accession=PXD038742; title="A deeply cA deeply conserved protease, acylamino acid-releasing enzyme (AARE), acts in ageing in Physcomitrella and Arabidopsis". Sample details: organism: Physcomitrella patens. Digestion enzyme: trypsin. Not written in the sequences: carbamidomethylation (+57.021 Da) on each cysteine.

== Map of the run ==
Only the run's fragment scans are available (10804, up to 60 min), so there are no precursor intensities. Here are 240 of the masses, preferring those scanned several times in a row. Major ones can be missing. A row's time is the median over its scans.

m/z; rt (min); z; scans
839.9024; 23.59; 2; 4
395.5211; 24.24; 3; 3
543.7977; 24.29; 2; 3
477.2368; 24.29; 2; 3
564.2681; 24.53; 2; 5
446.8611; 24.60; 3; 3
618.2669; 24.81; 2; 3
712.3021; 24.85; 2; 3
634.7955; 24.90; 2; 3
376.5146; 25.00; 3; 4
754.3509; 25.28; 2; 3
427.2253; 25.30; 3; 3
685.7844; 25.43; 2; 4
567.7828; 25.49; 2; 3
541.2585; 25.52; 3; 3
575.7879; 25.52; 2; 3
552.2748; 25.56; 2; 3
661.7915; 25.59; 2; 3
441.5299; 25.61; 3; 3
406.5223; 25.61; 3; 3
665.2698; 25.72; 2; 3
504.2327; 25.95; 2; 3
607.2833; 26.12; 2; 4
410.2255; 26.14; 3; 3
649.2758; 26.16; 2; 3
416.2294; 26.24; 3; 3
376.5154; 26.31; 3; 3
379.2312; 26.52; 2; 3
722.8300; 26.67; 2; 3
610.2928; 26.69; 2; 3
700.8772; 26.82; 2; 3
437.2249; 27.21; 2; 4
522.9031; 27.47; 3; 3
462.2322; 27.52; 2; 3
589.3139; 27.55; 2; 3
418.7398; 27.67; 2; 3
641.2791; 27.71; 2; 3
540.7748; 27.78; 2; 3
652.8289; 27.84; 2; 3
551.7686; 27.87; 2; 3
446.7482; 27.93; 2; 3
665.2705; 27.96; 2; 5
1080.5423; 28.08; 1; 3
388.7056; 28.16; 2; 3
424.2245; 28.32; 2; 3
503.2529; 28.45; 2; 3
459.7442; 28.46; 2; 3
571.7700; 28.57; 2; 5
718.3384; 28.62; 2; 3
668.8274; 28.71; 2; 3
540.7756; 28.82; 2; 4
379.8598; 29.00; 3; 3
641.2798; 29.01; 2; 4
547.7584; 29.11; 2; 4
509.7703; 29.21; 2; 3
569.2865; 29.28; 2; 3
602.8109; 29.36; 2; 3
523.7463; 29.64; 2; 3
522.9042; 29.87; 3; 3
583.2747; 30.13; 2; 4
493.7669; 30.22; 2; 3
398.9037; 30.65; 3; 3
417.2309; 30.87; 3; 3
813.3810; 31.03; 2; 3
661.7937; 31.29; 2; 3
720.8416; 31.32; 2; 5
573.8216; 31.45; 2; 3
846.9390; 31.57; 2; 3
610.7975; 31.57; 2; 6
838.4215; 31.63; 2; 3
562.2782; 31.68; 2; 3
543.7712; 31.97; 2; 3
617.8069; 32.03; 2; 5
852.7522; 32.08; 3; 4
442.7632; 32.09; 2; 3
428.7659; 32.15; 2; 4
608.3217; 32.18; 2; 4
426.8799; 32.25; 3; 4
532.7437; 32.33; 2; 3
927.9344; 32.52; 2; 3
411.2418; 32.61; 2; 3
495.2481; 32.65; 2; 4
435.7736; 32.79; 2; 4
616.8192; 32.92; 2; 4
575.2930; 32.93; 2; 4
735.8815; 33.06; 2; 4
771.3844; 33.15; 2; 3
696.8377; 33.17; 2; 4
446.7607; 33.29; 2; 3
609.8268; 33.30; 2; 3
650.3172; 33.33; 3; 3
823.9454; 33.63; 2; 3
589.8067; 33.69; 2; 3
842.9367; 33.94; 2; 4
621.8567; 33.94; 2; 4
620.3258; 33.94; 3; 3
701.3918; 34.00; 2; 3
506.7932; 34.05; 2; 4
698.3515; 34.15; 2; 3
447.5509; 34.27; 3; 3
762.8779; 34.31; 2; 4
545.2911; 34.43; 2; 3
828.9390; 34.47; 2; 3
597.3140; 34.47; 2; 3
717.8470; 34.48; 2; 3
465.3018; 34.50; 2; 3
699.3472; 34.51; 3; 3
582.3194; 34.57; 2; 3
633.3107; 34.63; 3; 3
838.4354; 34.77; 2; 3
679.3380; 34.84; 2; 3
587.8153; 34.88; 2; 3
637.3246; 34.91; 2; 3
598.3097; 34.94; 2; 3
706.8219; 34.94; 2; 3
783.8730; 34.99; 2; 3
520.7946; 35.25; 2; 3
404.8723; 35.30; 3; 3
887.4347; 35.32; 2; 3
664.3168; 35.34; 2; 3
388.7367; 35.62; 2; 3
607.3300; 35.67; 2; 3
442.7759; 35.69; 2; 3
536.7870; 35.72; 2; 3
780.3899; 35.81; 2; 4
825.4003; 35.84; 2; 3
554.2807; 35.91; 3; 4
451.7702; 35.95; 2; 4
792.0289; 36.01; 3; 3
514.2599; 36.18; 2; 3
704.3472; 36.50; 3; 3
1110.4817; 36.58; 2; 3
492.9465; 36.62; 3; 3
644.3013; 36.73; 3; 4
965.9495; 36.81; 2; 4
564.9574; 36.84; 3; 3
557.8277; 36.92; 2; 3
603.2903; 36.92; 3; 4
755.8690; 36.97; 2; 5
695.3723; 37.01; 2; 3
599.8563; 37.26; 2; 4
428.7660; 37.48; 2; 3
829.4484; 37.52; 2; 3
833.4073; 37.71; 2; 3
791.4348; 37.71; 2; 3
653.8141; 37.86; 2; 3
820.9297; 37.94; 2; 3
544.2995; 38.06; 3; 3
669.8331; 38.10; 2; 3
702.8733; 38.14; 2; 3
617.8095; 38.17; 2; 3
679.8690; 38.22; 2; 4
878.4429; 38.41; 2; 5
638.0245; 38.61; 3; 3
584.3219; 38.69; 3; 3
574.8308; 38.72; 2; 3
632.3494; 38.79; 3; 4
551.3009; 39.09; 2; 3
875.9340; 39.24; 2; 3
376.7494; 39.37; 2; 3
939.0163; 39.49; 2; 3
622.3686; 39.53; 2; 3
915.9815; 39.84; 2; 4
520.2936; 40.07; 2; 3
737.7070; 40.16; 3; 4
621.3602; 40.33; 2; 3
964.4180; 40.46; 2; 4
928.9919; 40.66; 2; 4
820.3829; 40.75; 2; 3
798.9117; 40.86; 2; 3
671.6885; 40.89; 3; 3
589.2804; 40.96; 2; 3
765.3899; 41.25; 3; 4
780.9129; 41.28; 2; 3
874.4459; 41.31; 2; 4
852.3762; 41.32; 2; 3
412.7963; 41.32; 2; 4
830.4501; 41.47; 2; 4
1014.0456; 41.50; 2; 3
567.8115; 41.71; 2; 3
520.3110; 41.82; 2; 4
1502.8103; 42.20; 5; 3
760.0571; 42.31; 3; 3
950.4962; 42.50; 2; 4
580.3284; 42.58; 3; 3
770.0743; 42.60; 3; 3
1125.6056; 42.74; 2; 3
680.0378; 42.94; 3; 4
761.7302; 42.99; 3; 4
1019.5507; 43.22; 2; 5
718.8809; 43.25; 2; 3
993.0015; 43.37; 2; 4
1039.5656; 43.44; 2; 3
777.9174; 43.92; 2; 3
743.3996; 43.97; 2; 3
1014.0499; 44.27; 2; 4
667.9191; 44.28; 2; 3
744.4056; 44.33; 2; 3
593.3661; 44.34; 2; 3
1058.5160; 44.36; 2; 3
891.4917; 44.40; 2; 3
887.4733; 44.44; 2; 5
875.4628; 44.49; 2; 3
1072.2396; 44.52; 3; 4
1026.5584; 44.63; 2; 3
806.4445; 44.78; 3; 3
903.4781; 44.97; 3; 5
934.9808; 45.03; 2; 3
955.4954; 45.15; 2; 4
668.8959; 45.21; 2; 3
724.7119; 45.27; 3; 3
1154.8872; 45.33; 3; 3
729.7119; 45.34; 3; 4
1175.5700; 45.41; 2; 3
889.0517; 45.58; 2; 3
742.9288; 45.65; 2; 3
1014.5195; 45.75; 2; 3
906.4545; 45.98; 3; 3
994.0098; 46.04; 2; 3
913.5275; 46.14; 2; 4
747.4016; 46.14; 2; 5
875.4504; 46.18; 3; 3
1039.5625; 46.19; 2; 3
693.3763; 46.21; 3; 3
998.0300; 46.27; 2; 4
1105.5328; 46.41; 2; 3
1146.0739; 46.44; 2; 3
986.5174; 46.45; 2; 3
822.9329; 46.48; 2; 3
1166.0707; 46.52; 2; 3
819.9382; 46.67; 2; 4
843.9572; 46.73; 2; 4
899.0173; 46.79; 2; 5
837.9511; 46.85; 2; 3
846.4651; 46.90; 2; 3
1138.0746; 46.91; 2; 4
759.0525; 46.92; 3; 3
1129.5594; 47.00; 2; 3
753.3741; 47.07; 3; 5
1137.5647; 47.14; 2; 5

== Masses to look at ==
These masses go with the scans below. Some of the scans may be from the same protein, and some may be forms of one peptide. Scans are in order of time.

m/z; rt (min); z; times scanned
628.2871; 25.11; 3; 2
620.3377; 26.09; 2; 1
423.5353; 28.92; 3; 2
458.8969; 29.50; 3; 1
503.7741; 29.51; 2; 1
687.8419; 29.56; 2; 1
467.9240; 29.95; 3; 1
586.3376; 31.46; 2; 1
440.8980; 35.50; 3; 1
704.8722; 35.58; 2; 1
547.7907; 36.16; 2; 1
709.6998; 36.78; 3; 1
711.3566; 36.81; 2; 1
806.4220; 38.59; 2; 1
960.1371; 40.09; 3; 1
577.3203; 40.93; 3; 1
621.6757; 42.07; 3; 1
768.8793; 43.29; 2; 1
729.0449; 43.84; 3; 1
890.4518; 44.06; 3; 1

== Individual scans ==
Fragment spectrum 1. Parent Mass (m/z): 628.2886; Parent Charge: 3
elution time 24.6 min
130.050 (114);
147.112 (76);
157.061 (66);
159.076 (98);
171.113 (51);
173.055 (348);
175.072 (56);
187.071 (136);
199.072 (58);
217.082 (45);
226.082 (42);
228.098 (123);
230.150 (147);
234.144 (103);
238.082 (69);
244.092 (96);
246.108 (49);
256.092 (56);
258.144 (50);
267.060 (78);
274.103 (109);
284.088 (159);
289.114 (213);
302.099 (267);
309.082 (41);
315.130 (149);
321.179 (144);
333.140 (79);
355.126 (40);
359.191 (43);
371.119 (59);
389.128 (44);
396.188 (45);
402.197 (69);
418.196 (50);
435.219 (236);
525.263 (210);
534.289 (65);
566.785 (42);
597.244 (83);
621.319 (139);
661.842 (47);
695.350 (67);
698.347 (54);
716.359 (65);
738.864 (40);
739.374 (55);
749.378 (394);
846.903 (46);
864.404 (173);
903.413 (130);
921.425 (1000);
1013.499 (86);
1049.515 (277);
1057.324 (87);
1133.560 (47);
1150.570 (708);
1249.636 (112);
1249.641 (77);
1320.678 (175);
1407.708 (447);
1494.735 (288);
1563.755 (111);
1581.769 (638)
Proposed sequence: DGESSSAVTKGDGASVNSSK
How sure: probable
Peak labels:
147.112,y1
157.061,SS-H2O internal
159.076,SA internal
171.113,AV internal
173.055,b2
175.072,SS internal
187.071,GE internal
199.072,ES-H2O internal
217.082,ES internal
228.098,SSA-H2O internal
230.150,TK internal
234.144,y2
244.092,DGA internal
246.108,SSA internal
258.144,SAV internal
274.103,a3
284.088,b3-H2O
289.114,NSS internal
302.099,b3
321.179,y3
333.140,SSSA internal
359.191,SAVT internal
371.119,b4-H2O
389.128,b4
402.197,TKGD internal
418.196,y4-NH3
435.219,y4
525.263,y11^2+
534.289,y5
566.785,y12-H2O^2+
621.319,y6
695.350,y15-H2O^2+
738.864,y16-H2O^2+
749.378,y8
846.903,y18-H2O^2+
864.404,y9
903.413,y10-H2O
921.425,y10
1049.515,y11
1150.570,y12
1249.641,y13
1320.678,y14
1407.708,y15
1494.735,y16
1563.755,y17-H2O
1581.769,y17

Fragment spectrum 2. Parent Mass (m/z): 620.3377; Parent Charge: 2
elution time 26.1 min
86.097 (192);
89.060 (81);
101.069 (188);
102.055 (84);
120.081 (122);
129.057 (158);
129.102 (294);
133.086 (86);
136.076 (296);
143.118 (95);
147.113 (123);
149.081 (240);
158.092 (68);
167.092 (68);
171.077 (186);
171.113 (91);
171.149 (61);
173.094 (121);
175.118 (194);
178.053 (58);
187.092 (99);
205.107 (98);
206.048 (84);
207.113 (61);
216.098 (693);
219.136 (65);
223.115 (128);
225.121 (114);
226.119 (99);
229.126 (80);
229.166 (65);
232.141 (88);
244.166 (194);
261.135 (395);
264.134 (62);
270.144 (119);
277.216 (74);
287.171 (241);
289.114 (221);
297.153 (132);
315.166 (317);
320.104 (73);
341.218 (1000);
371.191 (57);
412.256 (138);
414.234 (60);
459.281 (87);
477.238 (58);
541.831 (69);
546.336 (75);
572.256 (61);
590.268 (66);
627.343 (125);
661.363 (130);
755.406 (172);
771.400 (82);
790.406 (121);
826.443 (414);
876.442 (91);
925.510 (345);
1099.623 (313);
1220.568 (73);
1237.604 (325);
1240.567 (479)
Proposed sequence: SGAVVAQSQAPPK
How sure: confident
Peak labels:
129.102,y1-H2O
147.113,y1
216.098,b3
244.166,y2
287.171,a4
297.153,b4-H2O
315.166,b4
341.218,y3
412.256,y4
414.234,b5
627.343,y6
755.406,y7
826.443,y8
925.510,y9

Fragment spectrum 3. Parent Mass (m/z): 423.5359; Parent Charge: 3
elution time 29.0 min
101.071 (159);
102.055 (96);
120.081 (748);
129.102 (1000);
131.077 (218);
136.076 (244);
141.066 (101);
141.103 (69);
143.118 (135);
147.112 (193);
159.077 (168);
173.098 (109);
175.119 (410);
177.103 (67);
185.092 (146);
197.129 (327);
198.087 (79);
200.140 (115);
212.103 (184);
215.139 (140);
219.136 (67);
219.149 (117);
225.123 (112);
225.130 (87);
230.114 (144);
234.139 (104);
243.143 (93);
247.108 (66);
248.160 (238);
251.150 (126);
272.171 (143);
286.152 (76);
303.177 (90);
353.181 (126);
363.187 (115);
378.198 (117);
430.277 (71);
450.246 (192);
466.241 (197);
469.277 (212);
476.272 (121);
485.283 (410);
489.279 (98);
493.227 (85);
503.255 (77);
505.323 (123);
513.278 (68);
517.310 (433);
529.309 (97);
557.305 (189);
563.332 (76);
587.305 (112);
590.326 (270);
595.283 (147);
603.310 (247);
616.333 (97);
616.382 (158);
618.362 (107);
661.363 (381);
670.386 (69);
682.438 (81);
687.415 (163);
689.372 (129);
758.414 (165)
Proposed sequence: M[+15.9949]GEDKEIFQR
How sure: likely
Peak labels:
101.071,Q immonium
102.055,E immonium
120.081,F immonium
141.066,b2-CH4SO
175.119,y1
286.152,y2-NH3
303.177,y2
450.246,y3
563.332,y4
Apparently also in the isolation window: LRDTALEYQR, charge 3, m/z 422.23; its peaks: y3 466.241, b5 557.305, y4 595.283, b6 670.386

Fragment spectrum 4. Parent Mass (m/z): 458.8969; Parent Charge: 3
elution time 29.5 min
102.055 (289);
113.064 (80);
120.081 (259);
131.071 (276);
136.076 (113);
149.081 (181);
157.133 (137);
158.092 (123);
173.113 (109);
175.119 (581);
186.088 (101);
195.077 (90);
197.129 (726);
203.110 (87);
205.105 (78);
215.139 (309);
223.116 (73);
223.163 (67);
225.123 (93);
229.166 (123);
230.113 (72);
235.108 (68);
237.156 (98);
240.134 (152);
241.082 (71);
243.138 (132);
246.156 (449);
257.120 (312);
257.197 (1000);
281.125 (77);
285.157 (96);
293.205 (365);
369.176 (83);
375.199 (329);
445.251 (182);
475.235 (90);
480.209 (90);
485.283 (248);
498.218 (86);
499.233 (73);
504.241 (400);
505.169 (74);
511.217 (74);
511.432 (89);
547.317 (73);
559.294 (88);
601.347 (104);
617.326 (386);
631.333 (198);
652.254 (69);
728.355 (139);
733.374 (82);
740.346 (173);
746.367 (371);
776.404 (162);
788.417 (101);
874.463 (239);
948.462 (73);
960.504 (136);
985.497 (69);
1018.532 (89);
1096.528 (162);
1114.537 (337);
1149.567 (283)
Proposed sequence: EIEEKELEEAR
How sure: confident
Peak labels:
102.055,a1
158.092,y1-NH3
175.119,y1
215.139,a2
225.123,b2-H2O
246.156,y2
375.199,y3
504.241,y4
617.326,y5
728.355,y6-H2O
740.346,b6-H2O
746.367,y6
874.463,y7
985.497,y8-H2O
1114.537,y9-H2O

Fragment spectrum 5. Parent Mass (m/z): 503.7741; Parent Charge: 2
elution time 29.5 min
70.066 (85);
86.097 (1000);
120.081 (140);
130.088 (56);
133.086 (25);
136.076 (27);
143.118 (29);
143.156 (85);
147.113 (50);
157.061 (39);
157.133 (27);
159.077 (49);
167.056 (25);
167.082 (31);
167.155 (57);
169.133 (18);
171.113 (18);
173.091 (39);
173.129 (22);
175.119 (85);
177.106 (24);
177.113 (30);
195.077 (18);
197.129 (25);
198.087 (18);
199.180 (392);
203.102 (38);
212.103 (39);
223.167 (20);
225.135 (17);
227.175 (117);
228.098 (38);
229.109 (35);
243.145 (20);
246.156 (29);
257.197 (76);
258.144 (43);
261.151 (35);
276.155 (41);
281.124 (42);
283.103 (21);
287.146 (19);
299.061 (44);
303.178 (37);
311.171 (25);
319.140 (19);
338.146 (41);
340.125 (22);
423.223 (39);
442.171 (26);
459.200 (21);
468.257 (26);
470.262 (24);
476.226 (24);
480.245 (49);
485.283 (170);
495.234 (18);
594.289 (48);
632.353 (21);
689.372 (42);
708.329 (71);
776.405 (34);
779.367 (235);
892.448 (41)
Proposed sequence: ILANNGFEK at M+1
How sure: confident
Peak labels:
86.097,L/I immonium
120.081,F immonium
130.088,y1-NH3
147.113,y1
199.180,a2
227.175,b2
258.144,y2-H2O
276.155,y2
319.140,NGF internal
423.223,y3
480.245,y4
594.289,y5
708.329,y6
779.367,y7
892.448,y8

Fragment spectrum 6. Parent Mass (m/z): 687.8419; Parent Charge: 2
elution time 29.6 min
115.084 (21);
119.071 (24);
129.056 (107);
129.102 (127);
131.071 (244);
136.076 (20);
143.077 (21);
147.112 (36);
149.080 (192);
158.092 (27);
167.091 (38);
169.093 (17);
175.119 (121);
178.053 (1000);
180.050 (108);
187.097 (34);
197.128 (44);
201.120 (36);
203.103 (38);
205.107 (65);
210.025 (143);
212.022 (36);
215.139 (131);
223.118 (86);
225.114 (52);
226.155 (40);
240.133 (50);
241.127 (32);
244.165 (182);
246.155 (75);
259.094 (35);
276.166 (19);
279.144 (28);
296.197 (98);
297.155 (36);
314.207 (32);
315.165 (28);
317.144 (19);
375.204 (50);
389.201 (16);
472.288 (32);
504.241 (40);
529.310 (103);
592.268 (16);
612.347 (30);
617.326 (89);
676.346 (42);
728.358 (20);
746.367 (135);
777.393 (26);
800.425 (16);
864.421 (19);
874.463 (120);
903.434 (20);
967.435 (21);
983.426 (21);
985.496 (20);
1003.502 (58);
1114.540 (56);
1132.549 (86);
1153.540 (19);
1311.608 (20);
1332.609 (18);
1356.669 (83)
The same neutral mass as scan 4, at another charge and at about the same time. The peaks in common include that scan's y1, y2, y4, y5, y6 and y7.
Proposed sequence: EIEEKELEEAR
How sure: confident
Peak labels:
158.092,y1-NH3
175.119,y1
215.139,a2
246.155,y2
315.165,b5^2+
504.241,y4
592.268,b10-NH3^2+
617.326,y5
728.358,y6-H2O
746.367,y6
874.463,y7
985.496,y8-H2O
1003.502,y8
1114.540,y9-H2O
1132.549,y9

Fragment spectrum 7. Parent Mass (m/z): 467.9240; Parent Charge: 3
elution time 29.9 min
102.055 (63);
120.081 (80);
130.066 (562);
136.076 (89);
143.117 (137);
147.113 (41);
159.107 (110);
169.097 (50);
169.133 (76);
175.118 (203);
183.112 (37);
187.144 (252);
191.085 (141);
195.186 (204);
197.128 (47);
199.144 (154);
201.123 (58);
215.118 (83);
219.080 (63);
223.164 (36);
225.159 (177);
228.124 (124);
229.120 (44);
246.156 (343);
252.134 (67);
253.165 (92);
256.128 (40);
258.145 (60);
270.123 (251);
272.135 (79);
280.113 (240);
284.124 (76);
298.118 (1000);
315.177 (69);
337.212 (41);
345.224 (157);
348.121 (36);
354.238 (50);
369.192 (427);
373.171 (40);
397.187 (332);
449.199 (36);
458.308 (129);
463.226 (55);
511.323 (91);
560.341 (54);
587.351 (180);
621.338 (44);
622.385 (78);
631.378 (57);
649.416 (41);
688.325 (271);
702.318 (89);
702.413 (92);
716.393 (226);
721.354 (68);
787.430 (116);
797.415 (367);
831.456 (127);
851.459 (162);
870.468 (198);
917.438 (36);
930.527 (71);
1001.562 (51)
Proposed sequence: VDSVAVEAAGEKVK
How sure: probable
Peak labels:
102.055,E immonium
147.113,y1
284.124,b3-H2O
560.341,y5
631.378,y6
702.413,y7
831.456,y8
930.527,y9
1001.562,y10
Apparently also in the isolation window: M[+15.9949]AEELGLR, charge 2, m/z 467.74; its peaks: y1 175.118, b2 219.080, y3 345.224, b3 348.121, y4 458.308, y5 587.351, y6 716.393, y7 787.430

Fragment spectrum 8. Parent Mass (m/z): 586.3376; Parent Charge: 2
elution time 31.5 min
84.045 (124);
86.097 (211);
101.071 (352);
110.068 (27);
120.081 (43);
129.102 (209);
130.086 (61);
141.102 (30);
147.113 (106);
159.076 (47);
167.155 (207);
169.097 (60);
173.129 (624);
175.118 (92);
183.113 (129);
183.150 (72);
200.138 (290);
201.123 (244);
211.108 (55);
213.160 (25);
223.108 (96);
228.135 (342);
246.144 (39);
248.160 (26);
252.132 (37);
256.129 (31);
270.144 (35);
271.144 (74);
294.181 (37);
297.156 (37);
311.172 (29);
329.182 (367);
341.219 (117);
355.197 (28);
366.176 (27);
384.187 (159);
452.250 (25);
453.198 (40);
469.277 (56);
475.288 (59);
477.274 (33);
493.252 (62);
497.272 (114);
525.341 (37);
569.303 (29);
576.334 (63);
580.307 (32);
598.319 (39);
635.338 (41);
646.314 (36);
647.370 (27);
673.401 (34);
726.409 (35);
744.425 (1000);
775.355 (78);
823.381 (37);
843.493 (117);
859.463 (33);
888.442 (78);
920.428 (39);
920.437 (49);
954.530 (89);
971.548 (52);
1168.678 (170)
Proposed sequence: TVQVPATNITK
How sure: confident
Peak labels:
84.045,Q-NH3 immonium
86.097,L/I immonium
101.071,Q immonium
129.102,y1-H2O
130.086,y1-NH3
141.102,PA-CO internal
147.113,y1
169.097,PA internal
173.129,a2
183.113,b2-H2O
200.138,VQ-CO internal
201.123,b2
228.135,VQ internal
248.160,y2
252.132,PAT-H2O internal
270.144,PAT internal
311.172,b3-H2O
329.182,b3
384.187,PATN internal
475.288,y4
477.274,y9-H2O^2+
497.272,PATNI internal
576.334,y5
598.319,PATNIT internal
647.370,y6
726.409,y7-H2O
744.425,y7
843.493,y8
954.530,y9-NH3
971.548,y9

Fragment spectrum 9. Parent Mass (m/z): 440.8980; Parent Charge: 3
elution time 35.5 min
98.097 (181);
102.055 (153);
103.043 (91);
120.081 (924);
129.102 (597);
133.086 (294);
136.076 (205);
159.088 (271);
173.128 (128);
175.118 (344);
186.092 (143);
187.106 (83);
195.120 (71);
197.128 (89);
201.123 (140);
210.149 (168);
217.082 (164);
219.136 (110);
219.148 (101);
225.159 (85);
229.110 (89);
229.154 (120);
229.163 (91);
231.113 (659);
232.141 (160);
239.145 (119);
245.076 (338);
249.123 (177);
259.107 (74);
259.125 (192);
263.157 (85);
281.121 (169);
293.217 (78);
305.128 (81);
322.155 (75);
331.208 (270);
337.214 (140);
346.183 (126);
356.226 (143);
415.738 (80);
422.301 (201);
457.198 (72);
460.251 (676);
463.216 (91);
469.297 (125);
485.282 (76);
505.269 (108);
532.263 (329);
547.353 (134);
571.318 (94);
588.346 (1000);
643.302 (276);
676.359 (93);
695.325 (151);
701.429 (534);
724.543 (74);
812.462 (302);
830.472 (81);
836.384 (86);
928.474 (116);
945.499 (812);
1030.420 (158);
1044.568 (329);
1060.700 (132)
Proposed sequence: EFVDEIKEVGR
How sure: confident
Peak labels:
102.055,a1
120.081,F immonium
175.118,y1
217.082,DE-CO internal
232.141,y2
245.076,DE internal
249.123,a2
259.107,b2-H2O
331.208,y3
415.738,y7^2+
460.251,y4
571.318,y5-NH3
588.346,y5
701.429,y6
812.462,y7-H2O
830.472,y7
928.474,y8-NH3
945.499,y8
1044.568,y9

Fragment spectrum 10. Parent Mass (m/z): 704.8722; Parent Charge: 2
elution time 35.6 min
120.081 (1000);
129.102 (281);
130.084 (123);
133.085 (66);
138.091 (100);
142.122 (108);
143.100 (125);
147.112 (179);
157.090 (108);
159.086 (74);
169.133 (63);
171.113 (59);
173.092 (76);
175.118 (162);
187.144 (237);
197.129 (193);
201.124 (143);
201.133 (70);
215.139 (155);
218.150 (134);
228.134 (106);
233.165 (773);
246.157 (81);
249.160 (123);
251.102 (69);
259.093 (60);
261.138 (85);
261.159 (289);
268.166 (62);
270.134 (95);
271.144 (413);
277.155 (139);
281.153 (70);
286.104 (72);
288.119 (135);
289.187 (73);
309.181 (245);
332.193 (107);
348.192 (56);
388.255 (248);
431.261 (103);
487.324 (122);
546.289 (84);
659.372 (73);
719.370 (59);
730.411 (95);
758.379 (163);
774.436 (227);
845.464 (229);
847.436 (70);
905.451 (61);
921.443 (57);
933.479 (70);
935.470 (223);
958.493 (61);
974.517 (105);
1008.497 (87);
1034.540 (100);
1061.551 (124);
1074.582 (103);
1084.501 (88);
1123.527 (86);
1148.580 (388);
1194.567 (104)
Proposed sequence: FLSSEAASEVGIAK
How sure: confident
Peak labels:
120.081,F immonium
129.102,y1-H2O
130.084,y1-NH3
147.112,y1
171.113,GI internal
201.124,y2-NH3
218.150,y2
233.165,a2
261.159,b2
288.119,SEA internal
348.192,b3
388.255,y4
487.324,y5
774.436,y8
974.517,y10
1061.551,y11
1148.580,y12
Apparently also in the isolation window: LTADYDALDVANK, charge 2, m/z 704.85; its peaks: b2 215.139, y3 332.193, y4 431.261, y5 546.289, y6 659.372, y7 730.411, y9 1008.497, y10 1123.527, y11 1194.567

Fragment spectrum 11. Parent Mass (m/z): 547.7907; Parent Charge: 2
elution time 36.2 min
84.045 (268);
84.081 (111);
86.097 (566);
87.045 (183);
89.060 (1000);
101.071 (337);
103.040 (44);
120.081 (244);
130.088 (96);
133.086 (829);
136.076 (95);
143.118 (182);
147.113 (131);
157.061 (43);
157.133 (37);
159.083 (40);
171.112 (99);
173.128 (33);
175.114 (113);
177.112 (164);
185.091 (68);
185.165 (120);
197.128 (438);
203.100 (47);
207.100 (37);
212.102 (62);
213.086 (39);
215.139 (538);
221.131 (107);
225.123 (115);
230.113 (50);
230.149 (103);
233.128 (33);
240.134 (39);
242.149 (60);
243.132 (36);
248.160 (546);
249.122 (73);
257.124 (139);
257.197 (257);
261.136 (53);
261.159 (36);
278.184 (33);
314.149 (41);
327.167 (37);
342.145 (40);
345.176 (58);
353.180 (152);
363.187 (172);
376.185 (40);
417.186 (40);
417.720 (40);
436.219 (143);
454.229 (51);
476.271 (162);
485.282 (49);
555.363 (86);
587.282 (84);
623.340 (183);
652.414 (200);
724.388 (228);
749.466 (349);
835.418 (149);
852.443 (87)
Proposed sequence: EIQTFLDTK
How sure: confident
Peak labels:
84.045,E-H2O immonium
84.081,K-NH3 immonium
86.097,L/I immonium
101.071,Q immonium
120.081,F immonium
130.088,y1-NH3
147.113,y1
215.139,a2
225.123,b2-H2O
230.149,y2-H2O
243.132,b2
248.160,y2
345.176,y3-H2O
353.180,b3-H2O
363.187,y3
376.185,FLD internal
417.720,y7-H2O^2+
454.229,b4-H2O
476.271,y4
623.340,y5
724.388,y6
835.418,y7-NH3
852.443,y7

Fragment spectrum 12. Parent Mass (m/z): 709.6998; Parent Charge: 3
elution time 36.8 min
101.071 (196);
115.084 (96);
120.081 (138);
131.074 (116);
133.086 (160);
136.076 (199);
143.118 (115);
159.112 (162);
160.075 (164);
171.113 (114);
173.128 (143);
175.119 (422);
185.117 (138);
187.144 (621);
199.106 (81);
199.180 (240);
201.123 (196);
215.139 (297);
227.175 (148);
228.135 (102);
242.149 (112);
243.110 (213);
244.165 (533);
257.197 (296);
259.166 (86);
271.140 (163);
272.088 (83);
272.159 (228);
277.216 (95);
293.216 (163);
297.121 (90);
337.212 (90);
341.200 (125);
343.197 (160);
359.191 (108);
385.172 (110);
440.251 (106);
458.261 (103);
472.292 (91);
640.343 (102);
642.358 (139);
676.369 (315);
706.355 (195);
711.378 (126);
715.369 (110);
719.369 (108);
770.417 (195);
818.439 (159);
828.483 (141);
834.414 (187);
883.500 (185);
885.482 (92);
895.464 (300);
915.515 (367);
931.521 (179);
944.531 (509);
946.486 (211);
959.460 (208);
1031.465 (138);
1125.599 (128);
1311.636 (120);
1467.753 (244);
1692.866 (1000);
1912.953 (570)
Proposed sequence: TLGYPQPVRDDNPVLESAR
How sure: probable
Peak labels:
101.071,Q immonium
136.076,Y immonium
175.119,y1
187.144,a2
215.139,b2
244.165,a3
272.159,b3
885.482,y8
1467.753,y13
1692.866,y15
1912.953,y17

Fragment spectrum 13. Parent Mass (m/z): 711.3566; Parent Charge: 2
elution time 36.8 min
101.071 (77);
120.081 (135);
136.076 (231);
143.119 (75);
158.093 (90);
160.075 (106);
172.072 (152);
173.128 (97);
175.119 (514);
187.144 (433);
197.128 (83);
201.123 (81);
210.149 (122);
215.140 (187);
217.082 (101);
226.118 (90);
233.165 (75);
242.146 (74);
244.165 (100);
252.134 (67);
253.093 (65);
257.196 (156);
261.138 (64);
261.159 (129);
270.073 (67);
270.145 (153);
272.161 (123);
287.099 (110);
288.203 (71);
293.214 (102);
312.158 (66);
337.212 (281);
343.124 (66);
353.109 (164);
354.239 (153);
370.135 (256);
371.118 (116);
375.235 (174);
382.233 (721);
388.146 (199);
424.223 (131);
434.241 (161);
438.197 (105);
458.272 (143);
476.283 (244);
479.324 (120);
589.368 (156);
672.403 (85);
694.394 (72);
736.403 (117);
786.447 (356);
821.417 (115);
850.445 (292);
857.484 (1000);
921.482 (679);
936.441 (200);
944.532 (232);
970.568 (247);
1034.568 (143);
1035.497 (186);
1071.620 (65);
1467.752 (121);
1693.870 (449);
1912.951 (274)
Proposed sequence: GNDTIANM[+15.9949]ITSIR
How sure: confident
Peak labels:
158.093,y1-NH3
172.072,b2
175.119,y1
270.073,b3-NH3
287.099,b3
288.203,y2
370.135,b4-H2O
371.118,b4-NH3
375.235,y3
388.146,b4
458.272,y4-H2O
476.283,y4
589.368,y5
672.403,y6-CH4SO
736.403,y6
786.447,y7-CH4SO
850.445,y7
857.484,y8-CH4SO
921.482,y8
970.568,y9-CH4SO
1034.568,y9
1071.620,y10-CH4SO

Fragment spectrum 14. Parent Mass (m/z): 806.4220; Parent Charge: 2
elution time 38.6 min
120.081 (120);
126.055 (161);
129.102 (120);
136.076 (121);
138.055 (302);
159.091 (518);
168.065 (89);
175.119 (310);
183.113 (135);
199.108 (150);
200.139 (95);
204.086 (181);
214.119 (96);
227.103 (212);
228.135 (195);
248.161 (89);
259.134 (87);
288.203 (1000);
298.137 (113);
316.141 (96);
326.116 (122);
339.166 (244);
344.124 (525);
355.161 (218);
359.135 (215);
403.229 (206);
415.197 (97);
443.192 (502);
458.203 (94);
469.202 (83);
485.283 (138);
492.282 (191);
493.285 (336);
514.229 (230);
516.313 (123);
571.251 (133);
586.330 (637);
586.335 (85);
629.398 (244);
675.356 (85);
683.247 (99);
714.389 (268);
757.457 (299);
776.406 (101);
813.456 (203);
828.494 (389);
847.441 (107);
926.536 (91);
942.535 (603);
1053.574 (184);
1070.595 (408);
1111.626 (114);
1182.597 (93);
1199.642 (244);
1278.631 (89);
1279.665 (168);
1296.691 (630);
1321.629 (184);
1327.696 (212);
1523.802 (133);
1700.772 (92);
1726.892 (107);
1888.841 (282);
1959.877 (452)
Proposed sequence: LSDPEQNAQLLDIR
How sure: confident
Peak labels:
175.119,y1
183.113,b2-H2O
288.203,y2
298.137,b3-H2O
355.161,PEQ internal
403.229,y3
443.192,EQNA internal
469.202,PEQN internal
516.313,y4
629.398,y5
757.457,y6
828.494,y7
942.535,y8
1053.574,y9-NH3
1070.595,y9
1199.642,y10
1279.665,y11-NH3
1296.691,y11

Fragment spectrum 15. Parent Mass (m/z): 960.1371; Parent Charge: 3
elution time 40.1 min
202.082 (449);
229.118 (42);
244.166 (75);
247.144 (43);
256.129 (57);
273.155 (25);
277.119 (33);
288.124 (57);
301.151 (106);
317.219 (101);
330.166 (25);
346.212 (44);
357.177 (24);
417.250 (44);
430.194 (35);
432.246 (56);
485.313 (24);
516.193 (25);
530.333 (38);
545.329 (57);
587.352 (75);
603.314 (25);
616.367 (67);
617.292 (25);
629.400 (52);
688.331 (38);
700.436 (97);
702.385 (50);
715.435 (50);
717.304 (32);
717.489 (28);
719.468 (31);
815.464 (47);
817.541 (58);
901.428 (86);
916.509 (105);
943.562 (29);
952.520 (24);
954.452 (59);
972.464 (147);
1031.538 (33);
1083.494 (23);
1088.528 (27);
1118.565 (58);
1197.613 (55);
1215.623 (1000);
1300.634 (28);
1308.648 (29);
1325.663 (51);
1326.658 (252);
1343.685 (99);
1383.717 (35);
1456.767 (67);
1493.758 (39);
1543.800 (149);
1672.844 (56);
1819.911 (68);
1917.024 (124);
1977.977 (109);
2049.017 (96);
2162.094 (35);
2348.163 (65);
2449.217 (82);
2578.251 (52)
Proposed sequence: SNVETGEIAGTFESIQPSDTDLGSKAPK
How sure: confident
Peak labels:
202.082,b2
229.118,VE internal
244.166,y2
273.155,a3
277.119,FE internal
301.151,b3
330.166,VET internal
430.194,b4
516.193,PSDTD internal
530.333,y5
587.352,y6
700.436,y7
717.304,b7
815.464,y8
901.428,b9
916.509,y9
1031.538,y10
1118.565,y11
1197.613,y12-H2O
1215.623,y12
1325.663,y13-H2O
1326.658,y13-NH3
1343.685,y13
1456.767,y14
1543.800,y15
1672.844,y16
1819.911,y17
1977.977,y19
2049.017,y20
2162.094,y21
2348.163,y23
2449.217,y24
2578.251,y25

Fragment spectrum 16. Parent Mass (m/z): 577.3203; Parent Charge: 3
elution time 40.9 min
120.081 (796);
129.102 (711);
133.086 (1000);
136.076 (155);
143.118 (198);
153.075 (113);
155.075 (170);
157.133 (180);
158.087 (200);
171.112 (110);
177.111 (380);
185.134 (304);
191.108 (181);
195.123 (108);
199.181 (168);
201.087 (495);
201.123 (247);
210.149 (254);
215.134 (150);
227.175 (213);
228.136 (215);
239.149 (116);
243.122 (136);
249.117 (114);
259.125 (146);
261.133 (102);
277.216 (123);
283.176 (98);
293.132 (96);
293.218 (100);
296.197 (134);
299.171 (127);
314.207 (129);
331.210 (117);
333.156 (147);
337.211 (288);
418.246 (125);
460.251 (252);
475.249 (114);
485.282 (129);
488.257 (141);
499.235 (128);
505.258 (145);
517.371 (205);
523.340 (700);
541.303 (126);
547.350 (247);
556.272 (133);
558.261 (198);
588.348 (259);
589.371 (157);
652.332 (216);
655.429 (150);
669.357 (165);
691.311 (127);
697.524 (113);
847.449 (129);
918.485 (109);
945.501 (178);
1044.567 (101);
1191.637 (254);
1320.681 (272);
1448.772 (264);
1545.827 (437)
Against scan 9, the neutral mass is about 409.27 Da heavier. Shared peaks include that scan's y3, y4, y5, y8 and y9.
Proposed sequence: IAPKEFVDEIKEVGR
How sure: confident
Peak labels:
120.081,F immonium
157.133,a2
331.210,y3
460.251,y4
588.348,y5
652.332,y11-NH3^2+
669.357,b6-NH3
945.501,y8
1044.567,y9
1191.637,y10
1320.681,y11
1448.772,y12
1545.827,y13

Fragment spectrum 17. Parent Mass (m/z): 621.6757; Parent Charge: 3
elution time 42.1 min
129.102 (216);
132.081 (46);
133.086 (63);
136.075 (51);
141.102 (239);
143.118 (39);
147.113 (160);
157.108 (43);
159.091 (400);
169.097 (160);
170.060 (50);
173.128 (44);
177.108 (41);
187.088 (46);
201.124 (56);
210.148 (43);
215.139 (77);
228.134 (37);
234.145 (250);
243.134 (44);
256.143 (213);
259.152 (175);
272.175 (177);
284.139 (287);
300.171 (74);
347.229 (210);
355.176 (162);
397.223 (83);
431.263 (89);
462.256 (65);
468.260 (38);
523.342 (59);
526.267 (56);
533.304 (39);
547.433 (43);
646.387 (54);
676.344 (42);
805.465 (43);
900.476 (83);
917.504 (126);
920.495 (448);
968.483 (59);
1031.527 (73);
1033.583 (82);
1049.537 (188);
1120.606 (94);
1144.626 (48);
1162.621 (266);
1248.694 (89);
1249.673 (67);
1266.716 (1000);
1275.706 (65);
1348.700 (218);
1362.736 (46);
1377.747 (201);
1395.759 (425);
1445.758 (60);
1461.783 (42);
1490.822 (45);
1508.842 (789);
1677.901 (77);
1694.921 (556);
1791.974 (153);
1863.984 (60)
Proposed sequence: APWLEPLRGPNGLDLSK
How sure: confident
Peak labels:
129.102,y1-H2O
141.102,a2
147.113,y1
159.091,W immonium
169.097,b2
173.128,LS-CO internal
201.124,LS internal
215.139,LE-CO internal
234.145,y2
243.134,LE internal
256.143,PW-CO internal
272.175,WL-CO internal
284.139,PW internal
300.171,WL internal
347.229,y3
355.176,b3
397.223,PWL internal
462.256,y4
468.260,b4
526.267,PWLE internal
676.344,b6-H2O
900.476,y9
1248.694,y12-H2O
1266.716,y12
1377.747,y13-H2O
1395.759,y13
1490.822,y14-H2O
1508.842,y14
1677.901,y15-NH3
1694.921,y15
1791.974,y16

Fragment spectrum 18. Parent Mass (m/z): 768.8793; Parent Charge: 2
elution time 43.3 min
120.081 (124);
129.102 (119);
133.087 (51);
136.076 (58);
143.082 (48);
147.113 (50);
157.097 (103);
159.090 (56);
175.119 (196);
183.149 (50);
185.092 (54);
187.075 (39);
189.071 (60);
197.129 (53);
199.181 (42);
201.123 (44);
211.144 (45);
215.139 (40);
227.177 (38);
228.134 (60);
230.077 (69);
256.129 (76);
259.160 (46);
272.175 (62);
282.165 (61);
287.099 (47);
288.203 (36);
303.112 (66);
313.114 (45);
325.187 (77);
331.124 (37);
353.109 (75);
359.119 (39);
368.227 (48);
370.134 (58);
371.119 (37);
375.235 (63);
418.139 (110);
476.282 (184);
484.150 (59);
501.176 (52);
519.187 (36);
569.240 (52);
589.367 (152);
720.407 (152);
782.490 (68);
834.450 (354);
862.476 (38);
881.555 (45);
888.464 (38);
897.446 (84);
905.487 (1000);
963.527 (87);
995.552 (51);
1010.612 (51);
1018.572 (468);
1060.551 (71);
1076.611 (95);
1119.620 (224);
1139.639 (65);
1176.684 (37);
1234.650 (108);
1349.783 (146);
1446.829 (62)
Against scan 13, the neutral mass is about 115.05 Da heavier. The peaks in common include that scan's y1, y2, y3, y4 and y5.
Proposed sequence: MGNDTIANMITSIR
How sure: confident
Peak labels:
175.119,y1
189.071,b2
197.129,TI-H2O internal
201.123,SI internal
215.139,TI internal
230.077,ND internal
287.099,GND internal
288.203,y2
303.112,b3
313.114,NDT-H2O internal
331.124,NDT internal
375.235,y3
418.139,b4
476.282,y4
501.176,b5-H2O
519.187,b5
589.367,y5
720.407,y6
834.450,y7
888.464,y8-NH3
905.487,y8
1018.572,y9
1119.620,y10
1234.650,y11
Apparently also in the isolation window: SPPIEEVIAAGVVPR, charge 2, m/z 767.44; its peaks: b2 185.092, y8 782.490, y9 881.555, y11 1139.639, y13 1349.783, y14 1446.829

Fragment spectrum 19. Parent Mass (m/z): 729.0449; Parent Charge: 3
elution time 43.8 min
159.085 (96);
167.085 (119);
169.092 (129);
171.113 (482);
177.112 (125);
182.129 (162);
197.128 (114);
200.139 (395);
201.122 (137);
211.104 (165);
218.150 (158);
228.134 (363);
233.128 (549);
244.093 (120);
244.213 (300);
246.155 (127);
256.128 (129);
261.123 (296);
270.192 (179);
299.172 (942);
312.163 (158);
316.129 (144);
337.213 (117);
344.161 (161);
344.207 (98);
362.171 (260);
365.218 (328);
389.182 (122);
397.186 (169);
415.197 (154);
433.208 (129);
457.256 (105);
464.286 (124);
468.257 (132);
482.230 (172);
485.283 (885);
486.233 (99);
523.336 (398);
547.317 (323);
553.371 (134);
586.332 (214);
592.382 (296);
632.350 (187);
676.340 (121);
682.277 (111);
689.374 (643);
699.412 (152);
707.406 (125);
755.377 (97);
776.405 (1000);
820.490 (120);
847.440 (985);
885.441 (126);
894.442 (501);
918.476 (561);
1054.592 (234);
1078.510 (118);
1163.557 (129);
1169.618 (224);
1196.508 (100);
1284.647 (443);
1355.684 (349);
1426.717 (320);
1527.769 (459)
Proposed sequence: AVQVPYTAADDSFLDKVFAK
How sure: confident
Peak labels:
171.113,b2
200.139,y2-H2O
201.122,y2-NH3
218.150,y2
299.172,b3
344.161,PYT-H2O internal
362.171,PYT internal
365.218,y3
433.208,PYTA internal
464.286,y4
592.382,y5
707.406,y6
755.377,y14-H2O^2+
820.490,y7
885.441,y16-H2O^2+
894.442,y16^2+
1054.592,y9
1169.618,y10
1284.647,y11
1355.684,y12
1426.717,y13
1527.769,y14

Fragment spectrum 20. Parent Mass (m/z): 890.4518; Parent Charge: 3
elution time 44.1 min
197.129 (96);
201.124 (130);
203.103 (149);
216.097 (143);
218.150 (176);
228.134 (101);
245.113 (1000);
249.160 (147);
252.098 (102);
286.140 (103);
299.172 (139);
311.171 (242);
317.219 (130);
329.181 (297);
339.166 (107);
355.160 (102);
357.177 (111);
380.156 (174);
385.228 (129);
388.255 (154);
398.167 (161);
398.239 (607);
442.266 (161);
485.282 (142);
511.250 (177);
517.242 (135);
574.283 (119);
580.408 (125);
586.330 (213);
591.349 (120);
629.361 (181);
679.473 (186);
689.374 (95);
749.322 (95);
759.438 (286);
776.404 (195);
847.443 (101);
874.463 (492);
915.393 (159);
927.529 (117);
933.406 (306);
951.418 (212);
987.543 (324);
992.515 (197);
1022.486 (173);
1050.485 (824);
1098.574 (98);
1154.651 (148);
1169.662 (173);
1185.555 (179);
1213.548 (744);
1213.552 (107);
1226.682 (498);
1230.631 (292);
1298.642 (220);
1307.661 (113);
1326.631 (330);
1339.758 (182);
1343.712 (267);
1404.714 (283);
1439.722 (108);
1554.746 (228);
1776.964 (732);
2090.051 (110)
Proposed sequence: YRDAENTTVYILDQLDGNSLAVAK
How sure: confident
Peak labels:
201.124,y2-NH3
203.103,TT internal
216.097,NT internal
218.150,y2
286.140,LDG internal
317.219,y3
357.177,LDQ internal
388.255,y4
749.322,b6
759.438,y8
874.463,y9
933.406,b8-H2O
951.418,b8
987.543,y10
1022.486,a9
1050.485,b9
1098.574,y11-NH3
1185.555,a10
1213.548,b10
1230.631,y12
1298.642,a11
1326.631,b11
1343.712,y13
1439.722,b12
1554.746,b13
Apparently also in the isolation window: ISQIIGPVLDVTFPPGK, charge 2, m/z 891.01; its peaks: b3 329.181, y4 398.239, b4 442.266, y11 1169.662, y12 1226.682, y13 1339.758

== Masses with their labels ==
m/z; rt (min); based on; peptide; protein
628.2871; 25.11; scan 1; DGESSSAVTKGDGASVNSSK; Rhodanese domain-containing protein (A0A2K1IV25)
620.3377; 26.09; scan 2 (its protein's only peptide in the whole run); SGAVVAQSQAPPK; DFDF domain-containing protein (A0A2K1KWY1) (rests on one peptide)
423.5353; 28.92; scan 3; M[+15.9949]GEDKEIFQR (uncertain); Eukaryotic translation initiation factor 3 subunit A (A0A2K1ICN3), if the peptide is right
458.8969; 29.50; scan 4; EIEEKELEEAR; Eukaryotic translation initiation factor 3 subunit A (A0A2K1ICN3)
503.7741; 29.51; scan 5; ILANNGFEK at M+1; Rhodanese domain-containing protein (A0A2K1IV25)
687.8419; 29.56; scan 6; EIEEKELEEAR; Eukaryotic translation initiation factor 3 subunit A (A0A2K1ICN3)
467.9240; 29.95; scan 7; VDSVAVEAAGEKVK; Rhodanese domain-containing protein (A0A2K1IV25)
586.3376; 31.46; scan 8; TVQVPATNITK; rps8
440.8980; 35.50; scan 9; EFVDEIKEVGR; Rhodanese domain-containing protein (A0A2K1IV25)
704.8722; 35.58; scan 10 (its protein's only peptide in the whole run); FLSSEAASEVGIAK; Uncharacterized protein (A0A7I3ZCW0) (rests on one peptide)
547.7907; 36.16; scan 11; EIQTFLDTK; Rhodanese domain-containing protein (A0A2K1IV25)
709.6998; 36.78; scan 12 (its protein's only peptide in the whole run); TLGYPQPVRDDNPVLESAR; RNase III domain-containing protein (A0A2K1KJ75) (rests on one peptide)
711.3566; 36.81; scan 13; GNDTIANM[+15.9949]ITSIR; rps8
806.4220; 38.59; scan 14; LSDPEQNAQLLDIR; Rhodanese domain-containing protein (A0A2K1IV25)
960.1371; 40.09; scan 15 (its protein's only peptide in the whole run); SNVETGEIAGTFESIQPSDTDLGSKAPK; 33 kDa subunit of oxygen evolving system of photosystem II (A0A2K1JMQ6) (rests on one peptide)
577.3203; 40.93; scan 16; IAPKEFVDEIKEVGR; Rhodanese domain-containing protein (A0A2K1IV25)
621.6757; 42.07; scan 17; APWLEPLRGPNGLDLSK; psbC
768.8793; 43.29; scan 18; MGNDTIANMITSIR; rps8
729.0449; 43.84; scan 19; AVQVPYTAADDSFLDKVFAK; Rhodanese domain-containing protein (A0A2K1IV25)
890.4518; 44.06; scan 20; YRDAENTTVYILDQLDGNSLAVAK; Rhodanese domain-containing protein (A0A2K1IV25)

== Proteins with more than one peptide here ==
- Scans 1, 5, 7, 9, 11, 14, 16, 19 and 20: 9 peptides of Rhodanese domain-containing protein (LOC112273511, A0A2K1IV25, Physcomitrium patens). These scans cover residues 149-162, 182-234, 334-357 and 363-396 of its 398 residues.
- Scans 8, 13 and 18: 3 peptides of Small ribosomal subunit protein uS8c (rps8, Q6YXL1, Physcomitrium patens). These scans cover residues 1-14 and 23-33 of its 132 residues.